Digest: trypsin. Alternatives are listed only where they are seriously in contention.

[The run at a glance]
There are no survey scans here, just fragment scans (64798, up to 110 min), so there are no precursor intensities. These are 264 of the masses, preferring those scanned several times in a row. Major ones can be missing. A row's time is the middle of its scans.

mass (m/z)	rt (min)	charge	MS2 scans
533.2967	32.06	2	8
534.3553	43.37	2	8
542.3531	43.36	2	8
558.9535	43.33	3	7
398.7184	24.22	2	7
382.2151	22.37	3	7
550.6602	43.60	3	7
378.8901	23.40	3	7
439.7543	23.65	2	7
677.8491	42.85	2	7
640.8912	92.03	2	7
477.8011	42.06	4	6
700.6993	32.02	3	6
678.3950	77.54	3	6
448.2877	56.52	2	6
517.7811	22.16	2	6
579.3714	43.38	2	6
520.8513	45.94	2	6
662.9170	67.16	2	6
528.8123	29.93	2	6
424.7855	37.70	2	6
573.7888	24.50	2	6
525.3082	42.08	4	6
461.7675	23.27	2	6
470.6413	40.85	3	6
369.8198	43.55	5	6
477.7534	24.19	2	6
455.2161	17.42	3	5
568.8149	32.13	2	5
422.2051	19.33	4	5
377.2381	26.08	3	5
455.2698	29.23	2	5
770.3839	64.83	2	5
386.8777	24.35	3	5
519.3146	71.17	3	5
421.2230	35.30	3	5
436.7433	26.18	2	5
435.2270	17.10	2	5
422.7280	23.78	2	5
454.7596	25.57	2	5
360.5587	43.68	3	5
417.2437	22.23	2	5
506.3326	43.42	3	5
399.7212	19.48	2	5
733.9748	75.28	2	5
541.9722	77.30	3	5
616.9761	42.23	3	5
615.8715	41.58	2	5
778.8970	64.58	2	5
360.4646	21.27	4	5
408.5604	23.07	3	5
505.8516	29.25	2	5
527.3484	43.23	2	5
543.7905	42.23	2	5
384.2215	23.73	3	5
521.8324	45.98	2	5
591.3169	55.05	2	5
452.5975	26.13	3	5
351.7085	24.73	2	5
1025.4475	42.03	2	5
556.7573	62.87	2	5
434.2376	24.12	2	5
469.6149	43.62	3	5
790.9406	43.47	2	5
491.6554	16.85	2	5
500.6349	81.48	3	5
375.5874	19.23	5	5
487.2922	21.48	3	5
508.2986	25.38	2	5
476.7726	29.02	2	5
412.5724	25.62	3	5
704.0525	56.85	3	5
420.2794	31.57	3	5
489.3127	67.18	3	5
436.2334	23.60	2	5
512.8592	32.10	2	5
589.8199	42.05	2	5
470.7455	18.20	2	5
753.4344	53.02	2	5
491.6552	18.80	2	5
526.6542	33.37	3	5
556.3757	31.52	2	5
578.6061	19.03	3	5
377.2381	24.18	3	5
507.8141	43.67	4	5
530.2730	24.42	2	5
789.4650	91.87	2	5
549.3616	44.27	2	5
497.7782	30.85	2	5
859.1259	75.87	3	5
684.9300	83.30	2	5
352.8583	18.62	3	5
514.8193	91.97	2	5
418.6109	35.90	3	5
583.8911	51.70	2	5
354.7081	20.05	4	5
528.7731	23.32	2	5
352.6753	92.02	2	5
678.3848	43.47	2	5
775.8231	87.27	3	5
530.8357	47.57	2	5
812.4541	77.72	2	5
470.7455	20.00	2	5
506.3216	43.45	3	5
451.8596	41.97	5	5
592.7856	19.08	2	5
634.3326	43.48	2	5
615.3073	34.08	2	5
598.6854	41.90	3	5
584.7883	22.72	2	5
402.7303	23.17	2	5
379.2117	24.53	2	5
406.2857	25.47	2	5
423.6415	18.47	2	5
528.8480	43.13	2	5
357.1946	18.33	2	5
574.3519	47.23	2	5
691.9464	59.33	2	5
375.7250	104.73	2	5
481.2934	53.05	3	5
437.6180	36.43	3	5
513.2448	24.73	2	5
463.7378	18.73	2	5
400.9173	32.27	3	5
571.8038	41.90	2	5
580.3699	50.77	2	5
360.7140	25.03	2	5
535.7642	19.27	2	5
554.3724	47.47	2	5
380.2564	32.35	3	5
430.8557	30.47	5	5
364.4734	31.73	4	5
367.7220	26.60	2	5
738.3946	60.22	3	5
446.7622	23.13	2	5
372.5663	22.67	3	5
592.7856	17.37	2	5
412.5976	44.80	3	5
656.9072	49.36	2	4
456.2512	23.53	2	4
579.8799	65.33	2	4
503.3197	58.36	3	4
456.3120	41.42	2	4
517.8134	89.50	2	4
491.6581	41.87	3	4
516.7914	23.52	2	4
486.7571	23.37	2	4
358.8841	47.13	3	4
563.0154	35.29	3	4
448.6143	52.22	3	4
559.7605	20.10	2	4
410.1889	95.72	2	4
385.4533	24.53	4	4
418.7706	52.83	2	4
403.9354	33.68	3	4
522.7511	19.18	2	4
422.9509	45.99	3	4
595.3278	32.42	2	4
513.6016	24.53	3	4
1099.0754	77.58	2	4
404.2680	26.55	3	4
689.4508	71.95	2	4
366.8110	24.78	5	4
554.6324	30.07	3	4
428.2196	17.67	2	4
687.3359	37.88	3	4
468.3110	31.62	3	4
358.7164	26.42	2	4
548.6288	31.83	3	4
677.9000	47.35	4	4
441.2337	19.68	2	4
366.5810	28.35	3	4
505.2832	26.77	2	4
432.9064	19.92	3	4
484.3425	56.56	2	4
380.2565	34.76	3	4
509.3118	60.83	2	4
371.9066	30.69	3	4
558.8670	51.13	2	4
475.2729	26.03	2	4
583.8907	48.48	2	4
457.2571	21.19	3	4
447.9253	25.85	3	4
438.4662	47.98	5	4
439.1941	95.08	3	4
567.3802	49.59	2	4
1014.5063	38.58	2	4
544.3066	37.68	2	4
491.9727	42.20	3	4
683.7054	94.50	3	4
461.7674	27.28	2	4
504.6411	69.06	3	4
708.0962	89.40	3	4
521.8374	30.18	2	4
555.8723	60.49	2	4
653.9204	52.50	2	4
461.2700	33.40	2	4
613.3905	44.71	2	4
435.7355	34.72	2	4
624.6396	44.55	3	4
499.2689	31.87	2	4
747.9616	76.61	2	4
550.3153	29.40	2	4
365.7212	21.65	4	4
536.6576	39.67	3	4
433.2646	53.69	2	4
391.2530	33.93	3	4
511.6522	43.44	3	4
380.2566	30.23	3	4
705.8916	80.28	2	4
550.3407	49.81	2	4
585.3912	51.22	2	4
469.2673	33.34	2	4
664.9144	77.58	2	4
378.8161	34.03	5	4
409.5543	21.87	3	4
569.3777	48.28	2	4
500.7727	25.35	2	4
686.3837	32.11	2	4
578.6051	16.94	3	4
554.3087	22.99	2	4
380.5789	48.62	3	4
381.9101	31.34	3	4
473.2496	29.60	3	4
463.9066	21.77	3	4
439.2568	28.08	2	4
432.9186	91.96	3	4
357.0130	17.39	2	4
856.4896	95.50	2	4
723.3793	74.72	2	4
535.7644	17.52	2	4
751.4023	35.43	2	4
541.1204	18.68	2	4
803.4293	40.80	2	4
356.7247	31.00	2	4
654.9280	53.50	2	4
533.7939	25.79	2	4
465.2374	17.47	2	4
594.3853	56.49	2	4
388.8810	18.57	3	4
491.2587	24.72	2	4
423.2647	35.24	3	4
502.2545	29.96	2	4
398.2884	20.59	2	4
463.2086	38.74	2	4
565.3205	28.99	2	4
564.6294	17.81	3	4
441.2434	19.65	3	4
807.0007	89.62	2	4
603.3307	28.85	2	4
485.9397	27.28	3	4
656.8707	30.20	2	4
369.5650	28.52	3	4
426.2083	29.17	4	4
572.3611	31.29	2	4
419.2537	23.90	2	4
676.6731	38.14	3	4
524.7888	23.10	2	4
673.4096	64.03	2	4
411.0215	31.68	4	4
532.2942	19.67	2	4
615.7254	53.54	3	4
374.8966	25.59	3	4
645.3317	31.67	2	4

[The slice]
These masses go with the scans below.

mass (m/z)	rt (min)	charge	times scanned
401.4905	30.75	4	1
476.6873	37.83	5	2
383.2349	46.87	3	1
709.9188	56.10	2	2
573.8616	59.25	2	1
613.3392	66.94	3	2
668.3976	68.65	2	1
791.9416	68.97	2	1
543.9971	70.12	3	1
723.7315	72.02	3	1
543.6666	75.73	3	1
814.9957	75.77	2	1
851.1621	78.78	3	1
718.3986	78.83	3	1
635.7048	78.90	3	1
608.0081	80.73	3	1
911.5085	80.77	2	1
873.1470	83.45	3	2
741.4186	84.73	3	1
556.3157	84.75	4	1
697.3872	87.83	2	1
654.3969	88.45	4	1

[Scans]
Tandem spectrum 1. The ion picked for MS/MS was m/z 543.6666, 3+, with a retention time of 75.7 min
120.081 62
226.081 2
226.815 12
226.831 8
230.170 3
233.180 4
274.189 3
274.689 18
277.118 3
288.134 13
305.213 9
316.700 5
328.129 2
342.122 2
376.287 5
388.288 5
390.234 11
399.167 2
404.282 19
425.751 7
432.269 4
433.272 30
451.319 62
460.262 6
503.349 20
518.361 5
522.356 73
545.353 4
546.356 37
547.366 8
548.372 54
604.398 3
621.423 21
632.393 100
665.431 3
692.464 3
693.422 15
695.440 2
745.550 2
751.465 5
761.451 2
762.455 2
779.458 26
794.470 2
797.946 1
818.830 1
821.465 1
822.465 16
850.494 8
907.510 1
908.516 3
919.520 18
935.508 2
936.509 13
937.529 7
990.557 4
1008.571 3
Candidate peptides: {"(tmtpro)-VVEFASAVAK(tmtpro)": 0.99}
Labelled peaks: 451.32 (y_1+); 522.36 (y_2+); 621.42 (y_3+); 692.46 (y_4+); 404.28 (b_1+); 503.35 (b_2+); 632.39 (b_3+); 779.46 (b_4+); 850.49 (b_5+); 937.53 (b_6+); 1008.57 (b_7+); 761.45 (b_4-H2O+); 919.52 (b_6-H2O+); 990.56 (b_7-H2O+); 376.29 (a_1+); 604.40 (a_3+); 751.47 (a_4+); 277.12 (int. EF); 120.08 (F immonium); 305.21 (whole tag)
Probable co-eluting peptide: (tmtpro)-QIFENFPK(tmtpro)/3 at m/z 544.32, with 546.36 (b_2+); 548.37 (y_2+); 693.42 (b_3+); 695.44 (y_3+); 822.47 (b_4+); 936.51 (b_5+)

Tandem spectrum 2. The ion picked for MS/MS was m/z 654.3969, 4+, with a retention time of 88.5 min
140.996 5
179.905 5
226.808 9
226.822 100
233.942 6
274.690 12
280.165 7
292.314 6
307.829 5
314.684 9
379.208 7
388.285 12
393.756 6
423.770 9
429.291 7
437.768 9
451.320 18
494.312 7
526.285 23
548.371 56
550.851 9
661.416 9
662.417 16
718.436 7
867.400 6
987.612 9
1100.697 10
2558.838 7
Candidate peptides: {"LK(tmtpro)DGVGLLPTVLDVVENPK(tmtpro)": 0.90}
Labelled peaks: 451.32 (y_1+); 548.37 (y_2+); 274.69 (y_2++); 662.42 (y_3+); 661.42 (b_3+); 718.44 (b_4+); 437.77 (b_6++); 987.61 (b_7+); 494.31 (b_7++); 1100.70 (b_8+); 550.85 (b_8++); 526.29 (int. PTVLD)

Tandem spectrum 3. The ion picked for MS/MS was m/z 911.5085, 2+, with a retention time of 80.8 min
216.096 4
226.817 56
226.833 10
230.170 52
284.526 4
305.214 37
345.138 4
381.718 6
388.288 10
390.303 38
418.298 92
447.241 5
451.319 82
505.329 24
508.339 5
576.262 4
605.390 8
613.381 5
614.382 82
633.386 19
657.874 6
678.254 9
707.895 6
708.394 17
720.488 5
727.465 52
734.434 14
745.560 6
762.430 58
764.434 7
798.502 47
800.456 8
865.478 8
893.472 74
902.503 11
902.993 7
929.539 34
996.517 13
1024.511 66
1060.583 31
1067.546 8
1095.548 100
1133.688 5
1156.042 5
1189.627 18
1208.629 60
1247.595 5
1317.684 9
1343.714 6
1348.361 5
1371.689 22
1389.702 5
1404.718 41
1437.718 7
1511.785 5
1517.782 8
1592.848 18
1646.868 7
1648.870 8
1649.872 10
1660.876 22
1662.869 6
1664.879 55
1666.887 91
Candidate peptides: {"(tmtpro)-ISQEMMALYK(tmtpro)": 0.99}
Labelled peaks: 451.32 (y_1+); 614.38 (y_2+); 727.47 (y_3+); 798.50 (y_4+); 929.54 (y_5+); 1060.58 (y_6+); 1189.63 (y_7+); 1317.68 (y_8+); 1404.72 (y_9+); 418.30 (b_1+); 505.33 (b_2+); 633.39 (b_3+); 762.43 (b_4+); 893.47 (b_5+); 1024.51 (b_6+); 1095.55 (b_7+); 1208.63 (b_8+); 1371.69 (b_9+); 390.30 (a_1+); 605.39 (a_3+); 734.43 (a_4+); 865.48 (a_5+); 996.52 (a_6+); 1067.55 (a_7+); 902.50 (parent-H2O++); 902.99 (parent-NH3++); 216.10 (int. SQ); 345.14 (int. SQE); 305.21 (whole tag)

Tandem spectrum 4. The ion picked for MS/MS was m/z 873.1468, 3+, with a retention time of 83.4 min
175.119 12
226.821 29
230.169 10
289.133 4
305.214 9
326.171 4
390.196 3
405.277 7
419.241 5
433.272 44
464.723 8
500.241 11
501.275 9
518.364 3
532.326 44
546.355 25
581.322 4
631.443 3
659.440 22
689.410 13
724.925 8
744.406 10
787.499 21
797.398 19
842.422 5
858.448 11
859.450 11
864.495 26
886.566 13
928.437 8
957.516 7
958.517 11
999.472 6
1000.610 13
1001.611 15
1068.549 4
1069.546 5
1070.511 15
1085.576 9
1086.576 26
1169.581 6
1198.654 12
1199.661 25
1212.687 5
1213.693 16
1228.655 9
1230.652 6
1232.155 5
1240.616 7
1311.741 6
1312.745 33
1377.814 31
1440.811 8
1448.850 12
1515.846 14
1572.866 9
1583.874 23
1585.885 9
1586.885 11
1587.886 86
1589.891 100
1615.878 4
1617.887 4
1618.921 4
Candidate peptides: {"(tmtpro)-FESEMAAVAPSFLK(tmtpro)PGTAR": 0.99}
Labelled peaks: 175.12 (y_1+); 501.28 (y_5+); 1377.81 (y_10+); 689.41 (y_10++); 1448.85 (y_11+); 724.93 (y_11++); 581.32 (b_2+); 797.40 (b_4+); 928.44 (b_5+); 999.47 (b_6+); 1070.51 (b_7+); 1169.58 (b_8+); 1240.62 (b_9+); 305.21 (whole tag)
Probable co-eluting peptide: (tmtpro)-QLIQVNPDILMR/2 at m/z 872.51, with 419.24 (y_3+); 532.33 (y_4+); 546.36 (b_2+); 659.44 (b_3+); 744.41 (y_6+); 787.50 (b_4+); 858.45 (y_7+); 886.57 (b_5+); 957.52 (y_8+); 1000.61 (b_6+); 1085.58 (y_9+); 1198.65 (y_10+); 1212.69 (b_8+); 1311.74 (y_11+)

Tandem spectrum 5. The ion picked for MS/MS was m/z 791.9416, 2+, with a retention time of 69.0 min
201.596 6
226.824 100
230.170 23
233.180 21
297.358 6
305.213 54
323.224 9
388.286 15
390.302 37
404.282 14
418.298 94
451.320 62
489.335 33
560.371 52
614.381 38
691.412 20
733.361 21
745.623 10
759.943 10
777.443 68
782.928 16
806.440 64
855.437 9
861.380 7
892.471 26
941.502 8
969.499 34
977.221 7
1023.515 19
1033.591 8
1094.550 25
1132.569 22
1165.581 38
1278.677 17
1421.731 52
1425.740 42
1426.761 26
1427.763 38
Candidate peptides: {"(tmtpro)-IAAMDYYK(tmtpro)": 0.99}
Labelled peaks: 451.32 (y_1+); 614.38 (y_2+); 777.44 (y_3+); 892.47 (y_4+); 1023.52 (y_5+); 1094.55 (y_6+); 1165.58 (y_7+); 418.30 (b_1+); 489.34 (b_2+); 560.37 (b_3+); 691.41 (b_4+); 806.44 (b_5+); 969.50 (b_6+); 1132.57 (b_7+); 390.30 (a_1+); 941.50 (a_6+); 782.93 (parent-H2O++); 305.21 (whole tag)

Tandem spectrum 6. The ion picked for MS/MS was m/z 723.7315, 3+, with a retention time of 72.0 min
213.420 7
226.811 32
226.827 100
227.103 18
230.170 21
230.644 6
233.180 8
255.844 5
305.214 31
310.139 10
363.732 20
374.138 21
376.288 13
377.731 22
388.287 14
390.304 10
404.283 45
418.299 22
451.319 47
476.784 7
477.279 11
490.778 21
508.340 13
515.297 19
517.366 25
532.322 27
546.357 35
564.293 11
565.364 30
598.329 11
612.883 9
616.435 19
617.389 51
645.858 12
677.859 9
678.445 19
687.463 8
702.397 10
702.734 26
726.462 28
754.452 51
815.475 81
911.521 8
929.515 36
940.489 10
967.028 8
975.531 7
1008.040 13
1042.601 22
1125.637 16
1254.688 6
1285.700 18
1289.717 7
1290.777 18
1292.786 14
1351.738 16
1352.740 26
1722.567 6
Candidate peptides: {"(tmtpro)-LQAHPEM(ox)LNPSVPLFR": 0.99}
Labelled peaks: 532.32 (y_4+); 815.48 (y_7+); 929.52 (y_8+); 1042.60 (y_9+); 418.30 (b_1+); 546.36 (b_2+); 617.39 (b_3+); 754.45 (b_4+); 377.73 (b_4++); 490.78 (b_6++); 564.29 (b_7++); 677.86 (b_9++); 515.30 (y_4-NH3+); 911.52 (y_8-H2O+); 1125.64 (y_10-CH4SO+); 1254.69 (y_11-CH4SO+); 1351.74 (y_12-CH4SO+); 390.30 (a_1+); 726.46 (a_4+); 702.40 (parent-CH4SO+++); 374.14 (int. PEM(ox)); 305.21 (whole tag); 1352.74 (y_12-CH4SO+ iso1)

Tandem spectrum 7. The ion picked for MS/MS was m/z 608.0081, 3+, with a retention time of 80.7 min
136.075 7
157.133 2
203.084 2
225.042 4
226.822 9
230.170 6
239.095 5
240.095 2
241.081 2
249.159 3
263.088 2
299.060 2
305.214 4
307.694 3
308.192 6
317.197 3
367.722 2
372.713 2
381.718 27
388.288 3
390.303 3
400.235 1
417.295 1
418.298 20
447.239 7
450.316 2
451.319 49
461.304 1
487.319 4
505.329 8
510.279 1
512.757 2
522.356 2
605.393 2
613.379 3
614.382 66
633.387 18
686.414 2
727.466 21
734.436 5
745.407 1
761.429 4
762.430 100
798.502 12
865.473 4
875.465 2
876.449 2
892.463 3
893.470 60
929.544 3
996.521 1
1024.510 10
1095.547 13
Same neutral mass as scan 3, at another charge and at about the same time. The peaks in common include that scan's b_5+, b_6+, b_7+, y_1+, y_2+, y_3+, y_4+ and y_5+.
Candidate peptides: {"(tmtpro)-ISQEMMALYK(tmtpro)": 0.99}
Labelled peaks: 451.32 (y_1+); 614.38 (y_2+); 307.69 (y_2++); 727.47 (y_3+); 798.50 (y_4+); 929.54 (y_5+); 418.30 (b_1+); 505.33 (b_2+); 633.39 (b_3+); 762.43 (b_4+); 893.47 (b_5+); 1024.51 (b_6+); 1095.55 (b_7+); 487.32 (b_2-H2O+); 745.41 (b_4-NH3+); 875.47 (b_5-H2O+); 876.45 (b_5-NH3+); 390.30 (a_1+); 605.39 (a_3+); 734.44 (a_4+); 865.47 (a_5+); 996.52 (a_6+); 203.08 (int. MA); 263.09 (int. MM); 136.08 (Y immonium); 305.21 (whole tag)

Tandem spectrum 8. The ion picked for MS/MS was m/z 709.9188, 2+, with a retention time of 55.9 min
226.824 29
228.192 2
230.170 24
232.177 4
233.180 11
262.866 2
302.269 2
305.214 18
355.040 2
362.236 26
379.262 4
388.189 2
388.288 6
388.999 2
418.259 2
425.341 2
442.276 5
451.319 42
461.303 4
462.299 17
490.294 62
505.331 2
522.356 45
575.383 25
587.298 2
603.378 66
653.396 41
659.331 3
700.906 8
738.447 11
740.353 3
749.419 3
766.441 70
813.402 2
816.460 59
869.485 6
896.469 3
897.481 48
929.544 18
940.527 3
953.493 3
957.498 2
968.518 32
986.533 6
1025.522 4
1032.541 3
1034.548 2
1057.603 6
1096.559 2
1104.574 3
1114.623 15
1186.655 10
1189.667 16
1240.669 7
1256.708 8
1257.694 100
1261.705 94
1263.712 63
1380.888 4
Candidate peptides: {"(tmtpro)-GQIYMAK(tmtpro)": 0.99}
Labelled peaks: 451.32 (y_1+); 522.36 (y_2+); 653.40 (y_3+); 816.46 (y_4+); 929.54 (y_5+); 1057.60 (y_6+); 362.24 (b_1+); 490.29 (b_2+); 603.38 (b_3+); 766.44 (b_4+); 897.48 (b_5+); 968.52 (b_6+); 505.33 (y_2-NH3+); 749.42 (b_4-NH3+); 462.30 (a_2+); 575.38 (a_3+); 738.45 (a_4+); 869.49 (a_5+); 940.53 (a_6+); 305.21 (whole tag)

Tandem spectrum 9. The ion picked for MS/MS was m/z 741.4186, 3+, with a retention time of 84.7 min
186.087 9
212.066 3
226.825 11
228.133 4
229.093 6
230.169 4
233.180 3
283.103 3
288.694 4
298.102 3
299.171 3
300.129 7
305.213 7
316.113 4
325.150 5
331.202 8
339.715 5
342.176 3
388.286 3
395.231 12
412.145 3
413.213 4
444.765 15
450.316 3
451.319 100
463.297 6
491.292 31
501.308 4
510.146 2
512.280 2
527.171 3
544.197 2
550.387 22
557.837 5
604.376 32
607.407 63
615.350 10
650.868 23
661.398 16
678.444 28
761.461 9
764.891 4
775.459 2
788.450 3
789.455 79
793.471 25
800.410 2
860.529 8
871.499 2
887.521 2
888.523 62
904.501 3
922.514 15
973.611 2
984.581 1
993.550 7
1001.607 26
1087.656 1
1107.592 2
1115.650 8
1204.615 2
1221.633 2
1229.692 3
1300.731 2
Candidate peptides: {"(tmtpro)-WIGQVLNNAEDAGVK(tmtpro)": 0.99}
Labelled peaks: 451.32 (y_1+); 550.39 (y_2+); 607.41 (y_3+); 678.44 (y_4+); 793.47 (y_5+); 922.51 (y_6+); 993.55 (y_7+); 1107.59 (y_8+); 1221.63 (y_9+); 491.29 (b_1+); 604.38 (b_2+); 661.40 (b_3+); 789.46 (b_4+); 888.52 (b_5+); 1001.61 (b_6+); 1115.65 (b_7+); 1229.69 (b_8+); 1300.73 (b_9+); 775.46 (y_5-H2O+); 904.50 (y_6-H2O+); 1204.62 (y_9-NH3+); 871.50 (b_5-NH3+); 984.58 (b_6-NH3+); 463.30 (a_1+); 761.46 (a_4+); 860.53 (a_5+); 973.61 (a_6+); 1087.66 (a_7+); 186.09 (int. GQ); 228.13 (int. QV); 229.09 (int. NN); 298.10 (int. AED-H2O); 299.17 (int. IGQ); 300.13 (int. NNA); 316.11 (int. AED); 342.18 (int. LNN); 413.21 (int. LNNA); 305.21 (whole tag)

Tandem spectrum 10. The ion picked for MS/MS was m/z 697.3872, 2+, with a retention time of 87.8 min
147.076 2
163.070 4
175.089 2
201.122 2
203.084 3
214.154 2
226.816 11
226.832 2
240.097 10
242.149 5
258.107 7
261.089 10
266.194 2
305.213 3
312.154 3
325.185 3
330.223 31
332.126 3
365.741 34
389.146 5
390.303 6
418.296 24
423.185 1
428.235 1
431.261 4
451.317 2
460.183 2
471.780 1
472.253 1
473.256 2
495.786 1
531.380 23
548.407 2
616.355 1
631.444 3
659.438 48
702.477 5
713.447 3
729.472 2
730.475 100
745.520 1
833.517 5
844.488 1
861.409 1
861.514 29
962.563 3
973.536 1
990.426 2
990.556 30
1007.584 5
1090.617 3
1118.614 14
Candidate peptides: {"(tmtpro)-ILQAMEQISG": 0.99}
Labelled peaks: 163.07 (y_2+); 418.30 (b_1+); 531.38 (b_2+); 659.44 (b_3+); 730.48 (b_4+); 861.51 (b_5+); 990.56 (b_6+); 1118.61 (b_7+); 713.45 (b_4-NH3+); 844.49 (b_5-NH3+); 973.54 (b_6-NH3+); 390.30 (a_1+); 631.44 (a_3+); 702.48 (a_4+); 833.52 (a_5+); 962.56 (a_6+); 1090.62 (a_7+); 175.09 (int. AM-CO); 201.12 (int. IS); 203.08 (int. AM); 214.15 (int. LQ-CO); 240.10 (int. EQ-H2O); 242.15 (int. LQ); 258.11 (int. EQ); 261.09 (int. ME); 332.13 (int. AME); 389.15 (int. MEQ); 460.18 (int. QAME); 305.21 (whole tag)

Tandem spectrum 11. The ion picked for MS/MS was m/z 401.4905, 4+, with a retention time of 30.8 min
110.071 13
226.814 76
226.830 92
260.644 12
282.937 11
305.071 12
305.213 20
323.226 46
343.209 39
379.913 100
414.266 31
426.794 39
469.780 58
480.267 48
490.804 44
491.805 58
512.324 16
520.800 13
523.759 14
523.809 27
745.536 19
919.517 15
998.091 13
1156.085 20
Candidate peptides: unidentified

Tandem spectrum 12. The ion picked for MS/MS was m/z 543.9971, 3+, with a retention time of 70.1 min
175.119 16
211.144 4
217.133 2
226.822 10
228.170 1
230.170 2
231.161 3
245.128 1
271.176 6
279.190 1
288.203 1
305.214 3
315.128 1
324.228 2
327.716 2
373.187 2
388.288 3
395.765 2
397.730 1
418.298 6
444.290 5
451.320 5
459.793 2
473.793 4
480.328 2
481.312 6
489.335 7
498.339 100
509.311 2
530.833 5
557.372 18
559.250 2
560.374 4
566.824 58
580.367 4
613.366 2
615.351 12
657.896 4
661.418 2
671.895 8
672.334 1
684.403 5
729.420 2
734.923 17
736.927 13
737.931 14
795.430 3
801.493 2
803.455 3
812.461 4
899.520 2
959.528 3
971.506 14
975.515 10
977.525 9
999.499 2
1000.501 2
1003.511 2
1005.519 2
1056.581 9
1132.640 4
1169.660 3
Candidate peptides: {"(tmtpro)-RLPFQADPILR": 0.99}
Labelled peaks: 175.12 (y_1+); 288.20 (y_2+); 498.34 (y_4+); 613.37 (y_5+); 684.40 (y_6+); 812.46 (y_7+); 959.53 (y_8+); 1056.58 (y_9+); 1169.66 (y_10+); 231.16 (b_1++); 473.79 (b_5++); 509.31 (b_6++); 1132.64 (b_7+); 566.82 (b_7++); 615.35 (b_8++); 671.90 (b_9++); 271.18 (y_2-NH3+); 480.33 (y_4-H2O+); 481.31 (y_4-NH3+); 795.43 (y_7-NH3+); 397.73 (y_7-H2O++); 557.37 (b_2-NH3+); 279.19 (b_2-NH3++); 327.72 (b_3-NH3++); 801.49 (b_4-NH3+); 211.14 (int. LP); 217.13 (int. PF-CO); 245.13 (int. PF); 315.13 (int. QAD); 324.23 (int. PIL); 373.19 (int. PFQ); 559.25 (int. PFQAD); 305.21 (whole tag)

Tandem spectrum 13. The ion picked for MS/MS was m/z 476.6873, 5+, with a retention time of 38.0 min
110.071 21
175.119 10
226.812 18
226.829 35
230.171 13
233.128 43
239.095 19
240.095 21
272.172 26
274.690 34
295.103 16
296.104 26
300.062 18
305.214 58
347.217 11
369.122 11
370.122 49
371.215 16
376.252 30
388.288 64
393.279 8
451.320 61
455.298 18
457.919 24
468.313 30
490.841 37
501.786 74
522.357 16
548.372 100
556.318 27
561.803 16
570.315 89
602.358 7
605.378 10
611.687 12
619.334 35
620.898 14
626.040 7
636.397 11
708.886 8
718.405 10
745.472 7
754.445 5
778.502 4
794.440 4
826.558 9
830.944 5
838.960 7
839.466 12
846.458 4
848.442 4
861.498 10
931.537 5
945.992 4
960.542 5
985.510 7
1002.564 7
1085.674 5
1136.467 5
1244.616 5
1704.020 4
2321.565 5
Candidate peptides: {"(tmtpro)-AQDVQRHPYK(tmtpro)PK(tmtpro)": 0.99}
Labelled peaks: 451.32 (y_1+); 548.37 (y_2+); 274.69 (y_2++); 490.84 (y_3++); 620.90 (y_5++); 626.04 (y_10+++); 376.25 (b_1+); 619.33 (b_3+); 718.41 (b_4+); 846.46 (b_5+); 1002.56 (b_6+); 501.79 (b_6++); 570.32 (b_7++); 561.80 (b_7-NH3++); 110.07 (H immonium); 305.21 (whole tag)

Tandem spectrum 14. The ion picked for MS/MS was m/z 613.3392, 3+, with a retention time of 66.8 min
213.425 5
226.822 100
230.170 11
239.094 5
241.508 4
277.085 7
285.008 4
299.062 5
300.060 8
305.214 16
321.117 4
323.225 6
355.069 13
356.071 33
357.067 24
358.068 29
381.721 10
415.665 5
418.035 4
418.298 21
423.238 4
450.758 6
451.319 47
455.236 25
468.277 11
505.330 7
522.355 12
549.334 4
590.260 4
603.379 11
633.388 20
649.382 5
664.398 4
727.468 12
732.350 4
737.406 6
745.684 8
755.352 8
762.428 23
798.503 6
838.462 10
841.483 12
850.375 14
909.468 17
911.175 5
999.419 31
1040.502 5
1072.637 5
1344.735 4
Against scan 7, the neutral mass is about 15.99 Da heavier. Shared peaks include that scan's b_1+, b_2+, b_3+, b_4+, y_1+, y_3+ and y_4+. Shifted by that mass: that scan's b_5+ to 909.47, b_6+ to 1040.50.
Candidate peptides: {"(tmtpro)-ISQEM(ox)MALYK(tmtpro)": 0.99}
Labelled peaks: 451.32 (y_1+); 727.47 (y_3+); 798.50 (y_4+); 418.30 (b_1+); 505.33 (b_2+); 633.39 (b_3+); 762.43 (b_4+); 909.47 (b_5+); 1040.50 (b_6+); 305.21 (whole tag)

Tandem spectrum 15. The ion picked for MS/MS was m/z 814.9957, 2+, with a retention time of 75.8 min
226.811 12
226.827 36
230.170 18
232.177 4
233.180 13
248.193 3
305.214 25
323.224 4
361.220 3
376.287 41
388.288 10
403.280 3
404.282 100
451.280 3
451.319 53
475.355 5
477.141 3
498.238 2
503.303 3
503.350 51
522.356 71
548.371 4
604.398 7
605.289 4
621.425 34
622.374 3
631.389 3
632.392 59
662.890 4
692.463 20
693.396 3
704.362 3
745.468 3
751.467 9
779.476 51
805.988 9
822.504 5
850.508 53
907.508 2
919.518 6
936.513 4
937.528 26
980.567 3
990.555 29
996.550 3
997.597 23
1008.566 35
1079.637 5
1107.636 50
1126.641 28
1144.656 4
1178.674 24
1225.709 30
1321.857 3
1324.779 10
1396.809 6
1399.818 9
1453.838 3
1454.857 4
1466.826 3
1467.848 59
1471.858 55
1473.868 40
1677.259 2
Same neutral mass as scan 1, at another charge and at about the same time. Shared peaks include scan 1's b_2+, b_3+, b_6+, b_7+, y_1+, y_2+, y_3+ and y_4+.
Candidate peptides: {"(tmtpro)-VVEFASAVAK(tmtpro)": 0.99}
Labelled peaks: 451.32 (y_1+); 522.36 (y_2+); 621.43 (y_3+); 692.46 (y_4+); 997.60 (y_7+); 1126.64 (y_8+); 1225.71 (y_9+); 404.28 (b_1+); 503.35 (b_2+); 632.39 (b_3+); 937.53 (b_6+); 1008.57 (b_7+); 1107.64 (b_8+); 1178.67 (b_9+); 980.57 (y_7-NH3+); 919.52 (b_6-H2O+); 990.56 (b_7-H2O+); 376.29 (a_1+); 475.36 (a_2+); 604.40 (a_3+); 1079.64 (a_8+); 805.99 (parent-H2O++); 305.21 (whole tag)

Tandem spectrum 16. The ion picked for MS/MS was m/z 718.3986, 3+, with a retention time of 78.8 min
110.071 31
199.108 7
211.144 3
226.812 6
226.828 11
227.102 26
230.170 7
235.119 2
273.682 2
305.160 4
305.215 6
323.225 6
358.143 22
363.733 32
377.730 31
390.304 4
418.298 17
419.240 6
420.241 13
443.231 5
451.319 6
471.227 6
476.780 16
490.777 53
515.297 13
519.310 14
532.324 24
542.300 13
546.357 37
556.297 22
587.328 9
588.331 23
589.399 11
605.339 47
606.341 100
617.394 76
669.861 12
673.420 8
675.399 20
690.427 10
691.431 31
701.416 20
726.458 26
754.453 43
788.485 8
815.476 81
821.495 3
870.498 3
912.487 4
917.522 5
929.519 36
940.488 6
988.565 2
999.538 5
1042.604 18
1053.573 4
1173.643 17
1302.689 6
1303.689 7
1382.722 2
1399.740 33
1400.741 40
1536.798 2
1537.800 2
Relative to scan 6, this peptide measures about 16.00 Da lighter. The peaks in common include scan 6's b_3+, b_4+, b_4++, b_6++, y_4+, y_7+, y_8+ and y_9+. Moved by the same mass, divided by the ion's charge: that scan's b_7++ to 556.30, b_9++ to 669.86.
Candidate peptides: {"(tmtpro)-LQAHPEMLNPSVPLFR": 0.99}
Labelled peaks: 532.32 (y_4+); 815.48 (y_7+); 929.52 (y_8+); 1042.60 (y_9+); 1173.64 (y_10+); 587.33 (y_10++); 1302.69 (y_11+); 1399.74 (y_12+); 1536.80 (y_13+); 418.30 (b_1+); 546.36 (b_2+); 617.39 (b_3+); 754.45 (b_4+); 377.73 (b_4++); 490.78 (b_6++); 556.30 (b_7++); 669.86 (b_9++); 305.16 (y_2-NH3+); 515.30 (y_4-NH3+); 912.49 (y_8-NH3+); 1382.72 (y_12-NH3+); 390.30 (a_1+); 589.40 (a_3+); 726.46 (a_4+); 199.11 (int. PE-CO); 211.14 (int. PL); 227.10 (int. PE); 235.12 (int. HP); 358.14 (int. PEM); 471.23 (int. PEML); 110.07 (H immonium); 305.22 (whole tag); 1303.69 (y_11+ iso1); 1400.74 (y_12+ iso1); 1537.80 (y_13+ iso1)

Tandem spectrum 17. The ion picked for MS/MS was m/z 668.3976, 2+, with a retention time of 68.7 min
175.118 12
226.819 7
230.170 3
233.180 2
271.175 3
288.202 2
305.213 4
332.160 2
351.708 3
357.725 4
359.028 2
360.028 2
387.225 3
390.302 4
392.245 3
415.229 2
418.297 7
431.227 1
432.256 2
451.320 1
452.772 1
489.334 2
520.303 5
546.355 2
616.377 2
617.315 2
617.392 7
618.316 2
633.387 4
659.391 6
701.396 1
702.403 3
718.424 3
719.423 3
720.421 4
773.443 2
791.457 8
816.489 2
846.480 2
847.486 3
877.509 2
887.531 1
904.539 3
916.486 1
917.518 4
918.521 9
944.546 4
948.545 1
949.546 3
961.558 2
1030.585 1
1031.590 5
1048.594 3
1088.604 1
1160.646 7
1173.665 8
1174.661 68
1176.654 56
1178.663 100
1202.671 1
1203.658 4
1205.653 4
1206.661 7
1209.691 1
Candidate peptides: {"(tmtpro)-SGALSALGSLR": 0.99}
Labelled peaks: 175.12 (y_1+); 288.20 (y_2+); 432.26 (y_4+); 616.38 (y_6+); 816.49 (y_8+); 887.53 (y_9+); 944.55 (y_10+); 392.25 (b_1+); 520.30 (b_3+); 633.39 (b_4+); 720.42 (b_5+); 791.46 (b_6+); 904.54 (b_7+); 961.56 (b_8+); 1048.59 (b_9+); 271.18 (y_2-NH3+); 415.23 (y_4-NH3+); 702.40 (b_5-H2O+); 773.44 (b_6-H2O+); 1030.59 (b_9-H2O+); 659.39 (parent-H2O++); 305.21 (whole tag)
Probable co-eluting peptide: (tmtpro)-IAGAPYAVLR/2 at m/z 667.91, with 489.33 (b_2+); 546.36 (b_3+); 617.39 (b_4+); 718.42 (y_6+); 846.48 (y_8+); 877.51 (b_6+); 917.52 (y_9+); 948.55 (b_7+)

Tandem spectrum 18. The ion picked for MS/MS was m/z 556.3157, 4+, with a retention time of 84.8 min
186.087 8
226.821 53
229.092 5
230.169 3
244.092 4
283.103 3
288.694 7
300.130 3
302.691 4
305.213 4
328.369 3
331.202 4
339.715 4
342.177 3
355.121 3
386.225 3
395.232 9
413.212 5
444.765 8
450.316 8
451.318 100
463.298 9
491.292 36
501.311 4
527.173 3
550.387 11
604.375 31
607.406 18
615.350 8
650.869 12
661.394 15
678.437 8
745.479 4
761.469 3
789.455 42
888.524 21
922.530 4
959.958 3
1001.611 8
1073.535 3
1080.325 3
The same neutral mass as scan 9, at another charge and at about the same time. Recurring here: scan 9's b_3+, b_4+, b_5+, b_6+, y_1+, y_2+, y_3+ and y_4+.
Candidate peptides: {"(tmtpro)-WIGQVLNNAEDAGVK(tmtpro)": 0.99}
Labelled peaks: 451.32 (y_1+); 550.39 (y_2+); 607.41 (y_3+); 678.44 (y_4+); 491.29 (b_1+); 604.38 (b_2+); 661.39 (b_3+); 789.46 (b_4+); 888.52 (b_5+); 1001.61 (b_6+); 463.30 (a_1+); 186.09 (int. GQ); 229.09 (int. NN); 244.09 (int. DAG); 300.13 (int. NNA); 342.18 (int. LNN); 413.21 (int. LNNA); 305.21 (whole tag)

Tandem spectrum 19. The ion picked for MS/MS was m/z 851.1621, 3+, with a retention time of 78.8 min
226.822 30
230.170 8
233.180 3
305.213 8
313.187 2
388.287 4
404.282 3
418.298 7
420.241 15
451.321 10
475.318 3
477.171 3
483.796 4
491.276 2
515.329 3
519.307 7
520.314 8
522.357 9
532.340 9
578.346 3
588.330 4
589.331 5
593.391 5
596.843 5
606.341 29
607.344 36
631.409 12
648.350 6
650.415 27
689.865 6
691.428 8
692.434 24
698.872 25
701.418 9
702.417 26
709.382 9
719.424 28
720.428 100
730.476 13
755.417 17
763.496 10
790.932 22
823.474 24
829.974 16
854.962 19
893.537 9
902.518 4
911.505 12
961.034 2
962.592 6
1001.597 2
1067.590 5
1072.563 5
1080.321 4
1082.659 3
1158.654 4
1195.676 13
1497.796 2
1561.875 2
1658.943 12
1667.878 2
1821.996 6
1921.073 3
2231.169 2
Candidate peptides: {"(tmtpro)-INVVYPGK(tmtpro)GEELEILNR": 0.99}
Labelled peaks: 515.33 (y_4+); 1072.56 (y_9+); 1561.88 (y_11+); 1658.94 (y_12+); 829.97 (y_12++); 1822.00 (y_13+); 911.51 (y_13++); 1921.07 (y_14+); 961.03 (y_14++); 1067.59 (y_16++); 418.30 (b_1+); 532.34 (b_2+); 631.41 (b_3+); 730.48 (b_4+); 893.54 (b_5+); 305.21 (whole tag)

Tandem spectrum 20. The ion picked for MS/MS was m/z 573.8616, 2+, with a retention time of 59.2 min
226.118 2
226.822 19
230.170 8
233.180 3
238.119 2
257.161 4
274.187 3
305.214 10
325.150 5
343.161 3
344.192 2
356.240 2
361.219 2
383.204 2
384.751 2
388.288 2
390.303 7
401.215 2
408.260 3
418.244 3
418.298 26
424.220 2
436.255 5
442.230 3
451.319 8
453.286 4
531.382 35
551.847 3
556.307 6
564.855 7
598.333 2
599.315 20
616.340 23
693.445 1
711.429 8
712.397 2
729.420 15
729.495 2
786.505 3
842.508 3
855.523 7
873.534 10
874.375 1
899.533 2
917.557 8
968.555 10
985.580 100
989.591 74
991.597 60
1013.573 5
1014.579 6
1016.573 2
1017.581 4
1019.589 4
Candidate peptides: {"(tmtpro)-LLPTGSVR": 0.99}
Labelled peaks: 274.19 (y_2+); 361.22 (y_3+); 418.24 (y_4+); 616.34 (y_6+); 729.42 (y_7+); 418.30 (b_1+); 531.38 (b_2+); 786.51 (b_5+); 873.53 (b_6+); 257.16 (y_2-NH3+); 344.19 (y_3-NH3+); 401.22 (y_4-NH3+); 598.33 (y_6-H2O+); 599.32 (y_6-NH3+); 712.40 (y_7-NH3+); 855.52 (b_6-H2O+); 390.30 (a_1+); 564.86 (parent-H2O++); 343.16 (int. PTGS); 442.23 (int. PTGSV); 305.21 (whole tag)

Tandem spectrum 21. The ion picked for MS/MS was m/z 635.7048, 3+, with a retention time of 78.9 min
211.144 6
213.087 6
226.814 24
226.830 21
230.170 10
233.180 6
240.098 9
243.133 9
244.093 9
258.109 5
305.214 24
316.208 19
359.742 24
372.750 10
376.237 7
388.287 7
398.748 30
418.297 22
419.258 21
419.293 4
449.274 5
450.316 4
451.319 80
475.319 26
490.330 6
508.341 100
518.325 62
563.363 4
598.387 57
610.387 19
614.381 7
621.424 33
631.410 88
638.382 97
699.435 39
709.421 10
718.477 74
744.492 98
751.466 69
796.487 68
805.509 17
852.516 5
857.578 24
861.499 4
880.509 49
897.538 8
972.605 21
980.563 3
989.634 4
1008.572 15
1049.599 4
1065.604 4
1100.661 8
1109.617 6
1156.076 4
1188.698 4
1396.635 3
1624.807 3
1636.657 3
Candidate peptides: {"(tmtpro)-LGYLEQTPTFK(tmtpro)": 0.99}
Labelled peaks: 451.32 (y_1+); 598.39 (y_2+); 699.44 (y_3+); 796.49 (y_4+); 398.75 (y_4++); 897.54 (y_5+); 449.27 (y_5++); 418.30 (b_1+); 475.32 (b_2+); 638.38 (b_3+); 751.47 (b_4+); 880.51 (b_5+); 1008.57 (b_6+); 1109.62 (b_7+); 610.39 (a_3+); 852.52 (a_5+); 240.10 (int. EQ-H2O); 243.13 (int. LE); 258.11 (int. EQ); 305.21 (whole tag)
Probable co-eluting peptide: (tmtpro)-NVLLIDQSPIGK(tmtpro)/3 at m/z 635.73, with 508.34 (y_2+); 518.33 (b_2+); 621.42 (y_3+); 631.41 (b_3+); 718.48 (y_4+); 744.49 (b_4+); 805.51 (y_5+); 857.58 (b_5+); 972.61 (b_6+); 1100.66 (b_7+)

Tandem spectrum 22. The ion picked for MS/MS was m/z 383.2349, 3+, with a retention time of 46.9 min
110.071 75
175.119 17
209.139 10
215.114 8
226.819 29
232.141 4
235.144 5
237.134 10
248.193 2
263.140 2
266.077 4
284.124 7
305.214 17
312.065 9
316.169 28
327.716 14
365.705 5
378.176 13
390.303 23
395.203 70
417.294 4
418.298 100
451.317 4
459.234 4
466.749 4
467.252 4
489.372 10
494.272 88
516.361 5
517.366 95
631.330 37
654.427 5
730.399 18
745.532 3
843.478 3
Candidate peptides: {"(tmtpro)-LVHVYGR": 0.99}
Labelled peaks: 175.12 (y_1+); 232.14 (y_2+); 395.20 (y_3+); 494.27 (y_4+); 631.33 (y_5+); 316.17 (y_5++); 730.40 (y_6+); 365.71 (y_6++); 418.30 (b_1+); 517.37 (b_2+); 654.43 (b_3+); 327.72 (b_3++); 215.11 (y_2-NH3+); 378.18 (y_3-NH3+); 390.30 (a_1+); 489.37 (a_2+); 209.14 (int. VH-CO); 235.14 (int. VY-CO); 237.13 (int. VH); 263.14 (int. VY); 110.07 (H immonium); 305.21 (whole tag)

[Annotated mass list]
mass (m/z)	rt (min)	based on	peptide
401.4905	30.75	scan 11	unlabelled
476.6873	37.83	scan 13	(tmtpro)-AQDVQRHPYK(tmtpro)PK(tmtpro)
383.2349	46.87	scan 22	(tmtpro)-LVHVYGR
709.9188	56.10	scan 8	(tmtpro)-GQIYMAK(tmtpro)
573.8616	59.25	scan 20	(tmtpro)-LLPTGSVR
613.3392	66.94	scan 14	(tmtpro)-ISQEM(ox)MALYK(tmtpro)
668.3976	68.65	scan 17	(tmtpro)-SGALSALGSLR
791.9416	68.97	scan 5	(tmtpro)-IAAMDYYK(tmtpro)
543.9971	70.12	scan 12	(tmtpro)-RLPFQADPILR
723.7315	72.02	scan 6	(tmtpro)-LQAHPEM(ox)LNPSVPLFR
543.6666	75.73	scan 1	(tmtpro)-VVEFASAVAK(tmtpro)
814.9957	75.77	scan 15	(tmtpro)-VVEFASAVAK(tmtpro)
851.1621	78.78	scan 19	(tmtpro)-INVVYPGK(tmtpro)GEELEILNR
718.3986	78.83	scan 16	(tmtpro)-LQAHPEMLNPSVPLFR
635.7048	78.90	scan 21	(tmtpro)-LGYLEQTPTFK(tmtpro)
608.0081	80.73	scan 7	(tmtpro)-ISQEMMALYK(tmtpro)
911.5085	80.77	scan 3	(tmtpro)-ISQEMMALYK(tmtpro)
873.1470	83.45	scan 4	(tmtpro)-FESEMAAVAPSFLK(tmtpro)PGTAR
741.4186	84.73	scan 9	(tmtpro)-WIGQVLNNAEDAGVK(tmtpro)
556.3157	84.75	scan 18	(tmtpro)-WIGQVLNNAEDAGVK(tmtpro)
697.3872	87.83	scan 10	(tmtpro)-ILQAMEQISG
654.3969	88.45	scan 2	LK(tmtpro)DGVGLLPTVLDVVENPK(tmtpro)